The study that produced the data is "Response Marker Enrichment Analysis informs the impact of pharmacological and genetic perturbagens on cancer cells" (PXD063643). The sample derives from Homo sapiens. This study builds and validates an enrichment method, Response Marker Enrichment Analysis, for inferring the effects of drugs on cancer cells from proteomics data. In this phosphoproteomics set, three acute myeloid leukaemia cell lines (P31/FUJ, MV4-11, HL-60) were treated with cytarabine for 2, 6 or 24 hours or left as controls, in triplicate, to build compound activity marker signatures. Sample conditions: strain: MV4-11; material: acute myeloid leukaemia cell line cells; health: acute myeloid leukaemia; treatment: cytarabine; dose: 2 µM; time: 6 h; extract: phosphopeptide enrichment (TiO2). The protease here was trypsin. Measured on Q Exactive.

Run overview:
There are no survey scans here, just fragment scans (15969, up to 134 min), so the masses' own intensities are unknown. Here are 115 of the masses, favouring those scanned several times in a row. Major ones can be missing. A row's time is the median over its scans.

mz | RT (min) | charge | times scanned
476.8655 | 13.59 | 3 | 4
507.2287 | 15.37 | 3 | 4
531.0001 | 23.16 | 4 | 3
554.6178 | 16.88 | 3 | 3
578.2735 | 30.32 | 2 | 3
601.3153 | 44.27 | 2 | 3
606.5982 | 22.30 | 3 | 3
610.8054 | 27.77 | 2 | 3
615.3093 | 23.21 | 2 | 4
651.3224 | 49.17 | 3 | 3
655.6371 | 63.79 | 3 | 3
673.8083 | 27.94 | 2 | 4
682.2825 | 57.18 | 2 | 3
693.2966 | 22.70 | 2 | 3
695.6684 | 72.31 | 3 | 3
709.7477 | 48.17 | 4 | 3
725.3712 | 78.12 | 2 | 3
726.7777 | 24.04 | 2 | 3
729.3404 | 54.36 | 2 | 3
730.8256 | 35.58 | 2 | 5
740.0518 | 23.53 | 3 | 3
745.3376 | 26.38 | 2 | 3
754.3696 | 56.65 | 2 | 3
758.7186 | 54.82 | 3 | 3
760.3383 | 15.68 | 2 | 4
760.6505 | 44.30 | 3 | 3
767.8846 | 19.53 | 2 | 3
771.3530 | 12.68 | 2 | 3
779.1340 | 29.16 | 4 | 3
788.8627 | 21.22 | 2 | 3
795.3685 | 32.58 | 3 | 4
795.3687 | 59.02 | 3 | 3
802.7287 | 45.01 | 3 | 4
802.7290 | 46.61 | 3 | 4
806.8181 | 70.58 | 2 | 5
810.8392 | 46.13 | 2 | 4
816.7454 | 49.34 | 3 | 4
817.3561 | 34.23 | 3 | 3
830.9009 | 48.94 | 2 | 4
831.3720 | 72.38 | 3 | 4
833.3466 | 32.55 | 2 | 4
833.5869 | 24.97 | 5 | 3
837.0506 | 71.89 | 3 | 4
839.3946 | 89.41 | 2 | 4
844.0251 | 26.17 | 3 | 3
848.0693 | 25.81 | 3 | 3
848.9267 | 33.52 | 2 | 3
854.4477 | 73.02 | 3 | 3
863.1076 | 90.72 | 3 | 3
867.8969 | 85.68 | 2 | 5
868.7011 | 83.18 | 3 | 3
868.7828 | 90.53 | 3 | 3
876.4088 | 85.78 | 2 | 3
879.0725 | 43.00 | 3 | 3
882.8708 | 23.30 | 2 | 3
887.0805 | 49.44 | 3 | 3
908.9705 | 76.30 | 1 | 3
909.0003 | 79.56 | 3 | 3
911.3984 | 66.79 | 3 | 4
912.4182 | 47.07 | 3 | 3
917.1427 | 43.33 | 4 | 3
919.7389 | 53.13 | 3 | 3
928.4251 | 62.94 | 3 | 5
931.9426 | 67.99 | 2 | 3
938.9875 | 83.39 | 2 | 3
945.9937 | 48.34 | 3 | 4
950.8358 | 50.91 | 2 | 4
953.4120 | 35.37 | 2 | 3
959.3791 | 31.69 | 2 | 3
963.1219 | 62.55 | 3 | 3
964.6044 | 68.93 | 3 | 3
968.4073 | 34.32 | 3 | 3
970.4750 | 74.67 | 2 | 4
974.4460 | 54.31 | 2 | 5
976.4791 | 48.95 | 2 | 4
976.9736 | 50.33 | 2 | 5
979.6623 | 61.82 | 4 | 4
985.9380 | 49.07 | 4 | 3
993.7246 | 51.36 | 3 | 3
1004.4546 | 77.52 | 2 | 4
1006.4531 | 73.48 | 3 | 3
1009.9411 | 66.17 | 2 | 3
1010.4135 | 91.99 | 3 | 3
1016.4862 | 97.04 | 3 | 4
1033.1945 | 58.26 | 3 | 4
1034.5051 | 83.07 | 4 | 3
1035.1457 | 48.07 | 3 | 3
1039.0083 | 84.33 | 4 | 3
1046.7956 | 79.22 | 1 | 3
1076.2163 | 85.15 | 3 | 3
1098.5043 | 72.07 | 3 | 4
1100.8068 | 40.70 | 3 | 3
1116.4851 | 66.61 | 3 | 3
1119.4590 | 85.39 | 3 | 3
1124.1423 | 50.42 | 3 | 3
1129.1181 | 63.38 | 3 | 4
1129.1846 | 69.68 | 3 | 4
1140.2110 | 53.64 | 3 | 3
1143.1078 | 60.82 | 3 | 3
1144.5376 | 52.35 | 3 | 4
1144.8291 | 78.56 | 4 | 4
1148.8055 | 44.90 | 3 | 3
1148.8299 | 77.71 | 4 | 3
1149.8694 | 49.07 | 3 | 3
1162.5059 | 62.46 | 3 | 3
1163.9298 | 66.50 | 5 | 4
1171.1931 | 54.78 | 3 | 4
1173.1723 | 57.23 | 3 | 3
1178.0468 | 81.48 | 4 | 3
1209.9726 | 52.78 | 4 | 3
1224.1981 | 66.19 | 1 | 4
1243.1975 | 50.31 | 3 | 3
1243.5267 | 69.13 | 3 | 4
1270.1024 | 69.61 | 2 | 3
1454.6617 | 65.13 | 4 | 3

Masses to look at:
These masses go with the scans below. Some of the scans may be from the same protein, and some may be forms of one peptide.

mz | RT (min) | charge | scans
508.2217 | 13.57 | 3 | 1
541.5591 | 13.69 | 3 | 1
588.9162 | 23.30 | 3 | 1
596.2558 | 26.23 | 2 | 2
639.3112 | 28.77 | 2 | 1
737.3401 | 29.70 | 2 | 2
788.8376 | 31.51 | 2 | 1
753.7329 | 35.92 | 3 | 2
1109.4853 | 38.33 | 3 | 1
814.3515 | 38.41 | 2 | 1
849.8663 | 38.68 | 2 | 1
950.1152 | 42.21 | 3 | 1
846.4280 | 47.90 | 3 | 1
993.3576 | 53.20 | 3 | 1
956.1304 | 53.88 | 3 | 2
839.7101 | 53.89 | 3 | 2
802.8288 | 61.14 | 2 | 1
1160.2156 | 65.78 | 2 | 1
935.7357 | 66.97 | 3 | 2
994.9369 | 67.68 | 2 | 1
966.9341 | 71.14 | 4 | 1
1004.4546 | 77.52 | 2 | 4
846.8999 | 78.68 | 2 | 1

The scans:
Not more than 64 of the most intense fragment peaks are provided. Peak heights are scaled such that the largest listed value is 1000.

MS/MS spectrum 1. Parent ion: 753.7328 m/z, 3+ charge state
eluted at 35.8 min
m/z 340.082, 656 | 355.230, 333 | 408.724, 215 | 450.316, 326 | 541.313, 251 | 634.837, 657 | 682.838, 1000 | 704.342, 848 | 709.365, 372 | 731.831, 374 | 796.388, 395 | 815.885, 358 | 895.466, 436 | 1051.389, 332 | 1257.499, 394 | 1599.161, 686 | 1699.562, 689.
Putative IDs:
1. QLLLQQQQQQQVSGLKS[+79.9663]PK	strong
Fragment ions:
y(6) 709.365
y(7) 796.388
y(8) 895.466
y(12)(2+) 704.342
b(3) 355.230
b(4)-18 450.316

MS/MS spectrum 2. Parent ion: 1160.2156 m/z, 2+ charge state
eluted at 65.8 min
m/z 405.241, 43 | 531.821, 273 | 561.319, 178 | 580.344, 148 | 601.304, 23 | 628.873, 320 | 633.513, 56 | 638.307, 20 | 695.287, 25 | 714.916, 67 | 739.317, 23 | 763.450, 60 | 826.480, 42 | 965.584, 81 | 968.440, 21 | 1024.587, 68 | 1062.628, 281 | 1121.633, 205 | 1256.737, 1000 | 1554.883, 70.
Putative IDs: no confident match

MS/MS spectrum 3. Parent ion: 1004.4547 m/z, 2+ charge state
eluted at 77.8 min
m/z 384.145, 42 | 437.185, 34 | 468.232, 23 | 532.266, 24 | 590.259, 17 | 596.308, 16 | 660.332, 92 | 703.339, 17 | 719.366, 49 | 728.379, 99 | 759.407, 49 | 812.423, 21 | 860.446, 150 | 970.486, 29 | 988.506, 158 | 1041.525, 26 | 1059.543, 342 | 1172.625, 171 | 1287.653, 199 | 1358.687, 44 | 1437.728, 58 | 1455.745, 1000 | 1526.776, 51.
Putative IDs: unassigned

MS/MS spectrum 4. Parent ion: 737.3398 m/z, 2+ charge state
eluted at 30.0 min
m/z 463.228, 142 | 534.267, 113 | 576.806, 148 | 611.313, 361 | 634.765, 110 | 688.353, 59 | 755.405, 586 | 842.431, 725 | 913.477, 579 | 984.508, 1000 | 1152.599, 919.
Putative IDs:
1. GPS[+79.9663]PAAASPEGSPLR	strong
Fragment ions:
y(7) 755.405
y(8) 842.431
y(9) 913.477
y(10) 984.508
y(12) 1152.599
y(12)(2+) 576.806
y(13)-98(2+) 611.313
b(6)-98 463.228
b(7)-98 534.267
precursor-98(2+) 688.353

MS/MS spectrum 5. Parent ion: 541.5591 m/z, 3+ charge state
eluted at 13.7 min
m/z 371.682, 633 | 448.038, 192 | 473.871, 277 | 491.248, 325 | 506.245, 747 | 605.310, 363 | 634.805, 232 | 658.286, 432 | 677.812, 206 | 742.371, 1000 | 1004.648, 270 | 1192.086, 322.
Putative IDs:
1. S[+79.9663]TSATDTHHVEMAR	weak
2. ST[+79.9663]SATDTHHVEMAR	very weak
Localization is not certain.
Fragment ions (top candidate):
y(4) 506.245
y(5) 605.310
y(6) 742.371
y(6)(2+) 371.682
y(12)(2+) 677.812

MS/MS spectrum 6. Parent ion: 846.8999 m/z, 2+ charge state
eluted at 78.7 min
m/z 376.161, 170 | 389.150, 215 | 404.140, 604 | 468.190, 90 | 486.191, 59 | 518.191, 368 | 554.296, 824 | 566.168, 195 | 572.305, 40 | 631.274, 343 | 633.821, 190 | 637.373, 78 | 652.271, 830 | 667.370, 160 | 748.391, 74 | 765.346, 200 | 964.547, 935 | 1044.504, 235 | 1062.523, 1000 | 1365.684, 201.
Putative IDs: no peptide assigned

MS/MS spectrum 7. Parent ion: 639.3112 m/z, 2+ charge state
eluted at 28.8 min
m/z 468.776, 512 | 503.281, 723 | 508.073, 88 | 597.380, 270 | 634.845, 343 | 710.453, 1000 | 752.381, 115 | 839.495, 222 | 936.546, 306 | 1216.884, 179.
Putative IDs:
1. SSS[+79.9663]PELVTHLK	strong
2. SS[+79.9663]SPELVTHLK	very weak
3. S[+79.9663]SSPELVTHLK	very weak
Localization is not certain.
Fragment ions (top candidate):
y(6) 710.453
y(7) 839.495
y(8) 936.546
y(8)(2+) 468.776

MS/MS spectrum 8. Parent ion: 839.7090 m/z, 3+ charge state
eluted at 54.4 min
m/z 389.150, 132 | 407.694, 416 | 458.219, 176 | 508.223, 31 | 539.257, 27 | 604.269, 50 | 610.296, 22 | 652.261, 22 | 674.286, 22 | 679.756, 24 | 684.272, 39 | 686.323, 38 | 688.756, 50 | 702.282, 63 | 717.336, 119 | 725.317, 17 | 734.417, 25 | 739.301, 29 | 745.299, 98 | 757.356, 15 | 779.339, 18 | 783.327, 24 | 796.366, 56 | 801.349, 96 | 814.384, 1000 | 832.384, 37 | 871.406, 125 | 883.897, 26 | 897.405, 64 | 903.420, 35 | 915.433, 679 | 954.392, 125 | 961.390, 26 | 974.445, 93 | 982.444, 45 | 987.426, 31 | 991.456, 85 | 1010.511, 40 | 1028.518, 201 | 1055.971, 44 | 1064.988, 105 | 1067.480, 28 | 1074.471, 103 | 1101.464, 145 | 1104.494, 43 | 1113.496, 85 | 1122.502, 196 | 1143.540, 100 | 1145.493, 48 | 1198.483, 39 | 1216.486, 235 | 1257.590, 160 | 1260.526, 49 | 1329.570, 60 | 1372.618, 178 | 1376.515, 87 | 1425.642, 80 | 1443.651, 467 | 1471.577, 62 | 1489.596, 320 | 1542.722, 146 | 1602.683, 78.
Putative IDs:
1. LC[+57.0215]DFGSASHVADNDITPY[+79.9663]LVSR	very strong
Fragment ions:
y(5) 717.336
y(6) 814.384
y(6)(2+) 407.694
y(7) 915.433
y(7)(2+) 458.219
y(8) 1028.518
y(9) 1143.540
y(10) 1257.590
y(11) 1372.618
y(12) 1443.651
y(13) 1542.722
y(15)(2+) 883.897
y(18)(2+) 991.456
y(19)(2+) 1064.988
y(20)(2+) 1122.502
b(3) 389.150
b(10) 1074.471
b(11) 1145.493
b(12) 1260.526
b(14) 1489.596
b(14)(2+) 745.299
b(15) 1602.683
y(6)-18 796.366
y(8)-18 1010.511
y(12)-18 1425.642
y(18)-18(2+) 982.444
y(19)-18(2+) 1055.971
y(20)-18(2+) 1113.496
b(14)-18 1471.577

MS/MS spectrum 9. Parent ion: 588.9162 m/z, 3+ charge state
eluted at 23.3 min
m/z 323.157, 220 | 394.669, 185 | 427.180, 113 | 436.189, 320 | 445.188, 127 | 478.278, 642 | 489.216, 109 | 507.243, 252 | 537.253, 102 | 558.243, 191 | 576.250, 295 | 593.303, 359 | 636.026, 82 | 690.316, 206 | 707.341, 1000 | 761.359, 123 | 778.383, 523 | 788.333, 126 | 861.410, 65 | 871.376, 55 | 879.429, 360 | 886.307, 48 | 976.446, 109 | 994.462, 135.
Putative IDs:
1. HTGPNS[+79.9663]PDTANDGFVR	moderate
2. HT[+79.9663]GPNSPDTANDGFVR	very weak
Localization is not certain.
Fragment ions (top candidate):
y(4) 478.278
y(5) 593.303
y(6) 707.341
y(7) 778.383
y(8) 879.429
y(9) 994.462
b(8) 886.307
y(6)-17 690.316
y(7)-17 761.359
y(8)-18 861.410
y(9)-18 976.446
y(10)-18(2+) 537.253
b(5)-18 489.216
b(6)-98 576.250
b(8)-98 788.333
b(8)-98(2+) 394.669
b(9)-98(2+) 445.188

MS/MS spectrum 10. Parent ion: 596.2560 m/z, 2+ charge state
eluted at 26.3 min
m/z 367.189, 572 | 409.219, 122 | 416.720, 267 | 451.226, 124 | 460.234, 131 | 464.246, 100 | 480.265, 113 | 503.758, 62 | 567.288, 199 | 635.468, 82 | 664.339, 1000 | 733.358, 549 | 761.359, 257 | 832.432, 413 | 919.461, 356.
Putative IDs:
1. SSSVS[+79.9663]PSASFR	very strong
Fragment ions:
y(3) 409.219
y(4) 480.265
y(5) 567.288
y(6) 664.339
y(7)-98 733.358
y(7)-98(2+) 367.189
y(8)-98 832.432
y(8)-98(2+) 416.720
y(9)-98 919.461
y(9)-98(2+) 460.234
y(10)-98(2+) 503.758

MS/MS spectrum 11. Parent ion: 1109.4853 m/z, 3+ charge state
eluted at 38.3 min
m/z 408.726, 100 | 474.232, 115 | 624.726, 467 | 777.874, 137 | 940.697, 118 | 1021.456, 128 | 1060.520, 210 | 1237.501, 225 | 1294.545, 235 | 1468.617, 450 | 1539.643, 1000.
Putative IDs:
1. AAFTTPDHAPLS[+79.9663]PQSSVASSGSEQTEEQGSSR	very weak
2. AAFTT[+79.9663]PDHAPLSPQSSVASSGSEQTEEQGSSR	very weak
3. AAFT[+79.9663]TPDHAPLSPQSSVASSGSEQTEEQGSSR	very weak
Localization is not certain.
Fragment ions (top candidate):
y(9) 1021.456
y(12) 1294.545
y(14) 1468.617
y(15) 1539.643
b(5)-18 474.232

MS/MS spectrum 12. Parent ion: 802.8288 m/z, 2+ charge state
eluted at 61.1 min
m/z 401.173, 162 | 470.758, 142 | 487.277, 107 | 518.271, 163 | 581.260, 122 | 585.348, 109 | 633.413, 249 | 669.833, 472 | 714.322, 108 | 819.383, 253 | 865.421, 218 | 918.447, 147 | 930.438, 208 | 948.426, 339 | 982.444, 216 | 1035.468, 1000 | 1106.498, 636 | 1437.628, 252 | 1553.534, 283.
Putative IDs:
1. S[+79.9663]PSFASEWDEIEK	moderate
2. SPS[+79.9663]FASEWDEIEK	very weak
Localization is not certain.
Fragment ions (top candidate):
y(4) 518.271
y(6) 819.383
y(7) 948.426
y(8) 1035.468
y(9) 1106.498
y(12) 1437.628
b(4)-98 401.173

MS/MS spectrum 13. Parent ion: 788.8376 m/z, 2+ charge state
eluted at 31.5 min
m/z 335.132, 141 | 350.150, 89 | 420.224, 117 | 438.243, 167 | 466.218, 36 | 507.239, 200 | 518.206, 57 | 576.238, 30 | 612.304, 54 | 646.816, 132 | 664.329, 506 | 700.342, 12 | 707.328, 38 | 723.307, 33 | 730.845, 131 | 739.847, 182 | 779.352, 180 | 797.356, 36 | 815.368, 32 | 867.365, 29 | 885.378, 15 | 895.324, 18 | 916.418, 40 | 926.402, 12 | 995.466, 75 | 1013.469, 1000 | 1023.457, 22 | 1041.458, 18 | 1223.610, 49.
Putative IDs:
1. EGS[+79.9663]PIPHDPEFGSK	very strong
Fragment ions:
y(4) 438.243
y(6) 664.329
y(7) 779.352
y(8) 916.418
y(9) 1013.469
y(9)(2+) 507.239
y(11) 1223.610
y(11)(2+) 612.304
y(4)-18 420.224
y(9)-18 995.466
y(12)-98(2+) 646.816
b(7)-98 700.342
b(8)-98 815.368
b(8)-18 895.324
b(10)-98 1041.458
precursor-98(2+) 739.847
internal PHDPE 576.238
internal PHDPEF 723.307

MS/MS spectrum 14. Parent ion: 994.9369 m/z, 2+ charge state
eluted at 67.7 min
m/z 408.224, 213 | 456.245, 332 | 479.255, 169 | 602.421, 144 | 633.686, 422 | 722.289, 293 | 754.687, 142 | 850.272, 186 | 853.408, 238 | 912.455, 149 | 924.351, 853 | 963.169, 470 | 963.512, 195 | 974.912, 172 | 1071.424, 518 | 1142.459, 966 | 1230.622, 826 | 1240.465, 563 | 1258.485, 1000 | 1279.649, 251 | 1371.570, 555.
Putative IDs:
1. VVQEYIDAFSDY[+79.9663]ANFK	strong
Fragment ions:
y(3) 408.224
y(4) 479.255
y(5) 722.289
y(7) 924.351
y(8) 1071.424
y(9) 1142.459
b(4) 456.245
y(10)-17 1240.465

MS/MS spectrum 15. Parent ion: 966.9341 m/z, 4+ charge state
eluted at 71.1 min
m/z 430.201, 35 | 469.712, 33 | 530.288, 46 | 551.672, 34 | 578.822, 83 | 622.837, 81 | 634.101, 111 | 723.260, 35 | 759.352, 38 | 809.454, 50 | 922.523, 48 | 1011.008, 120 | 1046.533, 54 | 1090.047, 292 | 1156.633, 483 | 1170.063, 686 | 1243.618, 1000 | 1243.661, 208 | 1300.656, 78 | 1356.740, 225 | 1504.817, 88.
Putative IDs:
1. NNSGEAGGAATQELFC[+57.0215]S[+79.9663]AC[+57.0215]DQLFLSPHQLQQHLR	very weak
2. NNS[+79.9663]GEAGGAATQELFC[+57.0215]SAC[+57.0215]DQLFLSPHQLQQHLR	very weak
3. NNSGEAGGAAT[+79.9663]QELFC[+57.0215]SAC[+57.0215]DQLFLSPHQLQQHLR	very weak
Localization is not certain.
Fragment ions (top candidate):
y(7) 922.523
y(8)(2+) 530.288
y(9) 1156.633
y(9)(2+) 578.822
y(10) 1243.661
y(11) 1356.740

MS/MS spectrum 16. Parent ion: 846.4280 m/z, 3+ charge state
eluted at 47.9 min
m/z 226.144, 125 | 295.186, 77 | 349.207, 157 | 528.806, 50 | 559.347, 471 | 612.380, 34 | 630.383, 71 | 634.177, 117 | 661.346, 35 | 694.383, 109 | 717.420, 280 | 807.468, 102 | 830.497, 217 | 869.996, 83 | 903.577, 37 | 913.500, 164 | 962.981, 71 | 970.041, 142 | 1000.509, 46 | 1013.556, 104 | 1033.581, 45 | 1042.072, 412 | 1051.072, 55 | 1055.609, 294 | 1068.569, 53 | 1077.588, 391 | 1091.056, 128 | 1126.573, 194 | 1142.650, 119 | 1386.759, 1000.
Putative IDs:
1. TGQAGSLSGS[+79.9663]PKPFSPQLSAPITTK	weak
2. TGQAGSLS[+79.9663]GSPKPFSPQLSAPITTK	very weak
3. TGQAGS[+79.9663]LSGSPKPFSPQLSAPITTK	very weak
4. T[+79.9663]GQAGSLSGSPKPFSPQLSAPITTK	very weak
Localization is not certain.
Fragment ions (top candidate):
y(3) 349.207
y(5) 559.347
y(6) 630.383
y(7) 717.420
y(8) 830.497
y(10) 1055.609
y(11) 1142.650
y(13) 1386.759
y(6)-18 612.380

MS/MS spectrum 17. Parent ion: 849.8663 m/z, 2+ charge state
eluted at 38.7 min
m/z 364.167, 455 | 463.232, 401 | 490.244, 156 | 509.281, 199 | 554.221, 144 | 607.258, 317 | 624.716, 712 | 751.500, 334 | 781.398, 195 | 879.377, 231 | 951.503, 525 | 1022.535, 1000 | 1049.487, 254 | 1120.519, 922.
Putative IDs:
1. SS[+79.9663]PGAVAGLSNAPGT[+79.9663]PR	moderate
2. S[+79.9663]SPGAVAGLSNAPGT[+79.9663]PR	very weak
Localization is not certain.
Fragment ions (top candidate):
y(5) 607.258
y(8) 879.377
y(10) 1049.487
y(11) 1120.519
y(5)-98 509.281
y(8)-98 781.398
y(10)-98 951.503
y(11)-98 1022.535

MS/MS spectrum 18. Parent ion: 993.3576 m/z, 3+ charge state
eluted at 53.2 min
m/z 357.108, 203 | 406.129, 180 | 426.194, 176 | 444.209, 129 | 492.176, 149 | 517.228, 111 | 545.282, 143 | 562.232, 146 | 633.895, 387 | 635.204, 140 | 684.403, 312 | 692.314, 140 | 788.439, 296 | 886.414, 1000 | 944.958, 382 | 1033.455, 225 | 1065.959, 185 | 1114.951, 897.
Putative IDs:
1. DGDS[+79.9663]YDPYDFSDTEEEM[+15.9949]PQVHT[+79.9663]PK	very weak
2. DGDSYDPYDFS[+79.9663]DTEEEM[+15.9949]PQVHT[+79.9663]PK	very weak
3. DGDSYDPYDFSDT[+79.9663]EEEM[+15.9949]PQVHT[+79.9663]PK	very weak
4. DGDSYDPY[+79.9663]DFSDTEEEM[+15.9949]PQVHT[+79.9663]PK	very weak
Localization is not certain.
Fragment ions (top candidate):
y(4) 562.232
y(7) 886.414
y(8) 1033.455
y(8)(2+) 517.228
y(7)-98 788.439
y(18)-17(2+) 1114.951
b(4)-98 357.108
b(6)-98 635.204
internal EEM[+15.9949] 406.129

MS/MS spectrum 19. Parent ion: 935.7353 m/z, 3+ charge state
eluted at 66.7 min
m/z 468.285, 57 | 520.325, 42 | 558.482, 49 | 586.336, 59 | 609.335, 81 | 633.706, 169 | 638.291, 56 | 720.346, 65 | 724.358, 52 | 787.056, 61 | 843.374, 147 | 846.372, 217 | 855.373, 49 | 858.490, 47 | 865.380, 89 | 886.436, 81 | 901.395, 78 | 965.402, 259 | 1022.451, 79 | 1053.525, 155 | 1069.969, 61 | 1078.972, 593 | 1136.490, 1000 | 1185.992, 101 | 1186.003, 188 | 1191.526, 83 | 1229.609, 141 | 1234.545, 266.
Putative IDs:
1. LGS[+79.9663]PVDNLEDMDRDDLTDDSVFTR	strong
Fragment ions:
y(5) 609.335
y(6) 724.358
y(9) 1053.525
y(12)(2+) 720.346
y(14)(2+) 843.374
y(16)(2+) 965.402
y(18)(2+) 1078.972
y(19)(2+) 1136.490
y(20)(2+) 1186.003
y(21)(2+) 1234.545
y(18)-18(2+) 1069.969

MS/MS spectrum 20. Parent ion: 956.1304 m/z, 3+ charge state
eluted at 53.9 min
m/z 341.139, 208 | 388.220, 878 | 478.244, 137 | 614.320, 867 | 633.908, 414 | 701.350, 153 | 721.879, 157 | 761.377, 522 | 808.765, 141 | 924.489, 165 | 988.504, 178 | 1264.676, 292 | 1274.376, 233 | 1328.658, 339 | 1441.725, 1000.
Putative IDs:
1. KVVGS[+79.9663]M[+15.9949]PTAGSAGSVPENLNLFPEPGSK	very weak
2. KVVGSM[+15.9949]PTAGSAGS[+79.9663]VPENLNLFPEPGSK	very weak
3. KVVGSM[+15.9949]PTAGS[+79.9663]AGSVPENLNLFPEPGSK	very weak
4. KVVGSM[+15.9949]PT[+79.9663]AGSAGSVPENLNLFPEPGSK	very weak
Localization is not certain.
Fragment ions (top candidate):
y(4) 388.220
y(6) 614.320
y(7) 761.377
y(9) 988.504
y(13) 1441.725
b(6)-17(2+) 341.139

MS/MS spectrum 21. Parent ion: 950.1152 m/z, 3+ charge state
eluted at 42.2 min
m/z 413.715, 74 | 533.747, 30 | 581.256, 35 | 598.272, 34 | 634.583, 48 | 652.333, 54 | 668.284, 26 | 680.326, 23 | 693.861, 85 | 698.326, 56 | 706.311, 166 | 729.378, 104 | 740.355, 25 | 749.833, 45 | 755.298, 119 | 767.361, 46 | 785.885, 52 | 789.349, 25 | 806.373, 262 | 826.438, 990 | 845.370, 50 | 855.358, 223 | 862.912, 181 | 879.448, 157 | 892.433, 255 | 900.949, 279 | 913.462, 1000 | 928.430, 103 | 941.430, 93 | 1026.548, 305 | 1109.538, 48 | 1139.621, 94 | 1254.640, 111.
Putative IDs:
1. LS[+79.9663]PHAFKTESGEETDLISPPQEEVK	moderate
2. LSPHAFKTES[+79.9663]GEETDLISPPQEEVK	very weak
3. LSPHAFKT[+79.9663]ESGEETDLISPPQEEVK	very weak
Localization is not certain.
Fragment ions (top candidate):
y(6) 729.378
y(7) 826.438
y(7)(2+) 413.715
y(8) 913.462
y(9) 1026.548
y(10) 1139.621
y(11) 1254.640
b(15)(2+) 855.358
b(10)-17(2+) 581.256
b(13)-98(2+) 698.326
b(15)-98(2+) 806.373
b(16)-98(2+) 862.912
internal PPQEEV 680.326

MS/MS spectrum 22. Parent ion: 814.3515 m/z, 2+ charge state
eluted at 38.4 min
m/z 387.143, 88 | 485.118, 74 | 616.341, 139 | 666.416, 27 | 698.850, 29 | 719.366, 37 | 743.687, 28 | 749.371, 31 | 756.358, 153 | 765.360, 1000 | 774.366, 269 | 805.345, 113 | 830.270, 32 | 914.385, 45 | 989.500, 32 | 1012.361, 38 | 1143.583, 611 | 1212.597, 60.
Putative IDs: no confident match

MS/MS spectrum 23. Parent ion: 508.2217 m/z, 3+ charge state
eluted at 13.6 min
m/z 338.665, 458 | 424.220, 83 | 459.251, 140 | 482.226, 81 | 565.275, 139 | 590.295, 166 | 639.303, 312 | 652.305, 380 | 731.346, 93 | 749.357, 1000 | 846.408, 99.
Putative IDs:
1. HKM[+15.9949]S[+79.9663]PPPSGFGER	strong
Fragment ions:
y(5) 565.275
y(6) 652.305
y(7) 749.357
y(8) 846.408
y(7)-18 731.346
b(4)-98 482.226
b(6)-98(2+) 338.665

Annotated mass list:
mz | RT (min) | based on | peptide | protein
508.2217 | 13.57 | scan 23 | HKM[+15.9949]S[+79.9663]PPPSGFGER | RAVER1
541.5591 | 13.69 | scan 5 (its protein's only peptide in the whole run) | S[+79.9663]TSATDTHHVEMAR (only a guess) | BCKDK, if the peptide is right (rests on one peptide)
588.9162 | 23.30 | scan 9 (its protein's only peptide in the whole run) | HTGPNS[+79.9663]PDTANDGFVR (site uncertain) | HNRNPH1 (or a close relative) (rests on one peptide)
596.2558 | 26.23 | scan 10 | SSSVS[+79.9663]PSASFR | TLE4
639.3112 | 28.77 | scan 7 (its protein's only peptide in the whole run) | SSS[+79.9663]PELVTHLK (site uncertain) | ARHGAP1 (rests on one peptide)
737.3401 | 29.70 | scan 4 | GPS[+79.9663]PAAASPEGSPLR | GMIP
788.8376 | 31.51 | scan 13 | EGS[+79.9663]PIPHDPEFGSK | FOXK1
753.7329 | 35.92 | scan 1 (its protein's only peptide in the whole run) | QLLLQQQQQQQVSGLKS[+79.9663]PK | FOXP1 (rests on one peptide)
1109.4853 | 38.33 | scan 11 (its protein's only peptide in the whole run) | AAFTTPDHAPLS[+79.9663]PQSSVASSGSEQTEEQGSSR (only a guess) | SAMD4B, if the peptide is right (rests on one peptide)
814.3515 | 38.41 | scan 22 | unlabelled | -
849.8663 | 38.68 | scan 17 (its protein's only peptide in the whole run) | SS[+79.9663]PGAVAGLSNAPGT[+79.9663]PR (site uncertain) | SSBP4 (rests on one peptide)
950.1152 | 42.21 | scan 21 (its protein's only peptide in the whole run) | LS[+79.9663]PHAFKTESGEETDLISPPQEEVK (site uncertain) | TGOLN2 (rests on one peptide)
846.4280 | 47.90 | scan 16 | TGQAGSLSGS[+79.9663]PKPFSPQLSAPITTK (site uncertain) | ZMYND8
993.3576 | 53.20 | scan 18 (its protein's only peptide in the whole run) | DGDS[+79.9663]YDPYDFSDTEEEM[+15.9949]PQVHT[+79.9663]PK (only a guess) | MCM3, if the peptide is right (rests on one peptide)
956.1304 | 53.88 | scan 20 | KVVGS[+79.9663]M[+15.9949]PTAGSAGSVPENLNLFPEPGSK (only a guess) | SMAP2, if the peptide is right
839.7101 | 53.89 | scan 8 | LC[+57.0215]DFGSASHVADNDITPY[+79.9663]LVSR | PRP4K
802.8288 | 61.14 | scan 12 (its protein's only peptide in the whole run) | S[+79.9663]PSFASEWDEIEK (site uncertain) | ANKS1A (rests on one peptide)
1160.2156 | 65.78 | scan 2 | unlabelled | -
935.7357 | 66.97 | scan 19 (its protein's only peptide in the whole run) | LGS[+79.9663]PVDNLEDMDRDDLTDDSVFTR | ZNF318 (rests on one peptide)
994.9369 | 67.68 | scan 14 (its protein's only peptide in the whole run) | VVQEYIDAFSDY[+79.9663]ANFK | PTPRA (rests on one peptide)
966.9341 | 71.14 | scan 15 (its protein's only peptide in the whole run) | NNSGEAGGAATQELFC[+57.0215]S[+79.9663]AC[+57.0215]DQLFLSPHQLQQHLR (only a guess) | ZNF574, if the peptide is right (rests on one peptide)
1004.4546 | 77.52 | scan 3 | unlabelled | -
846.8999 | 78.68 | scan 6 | unlabelled | -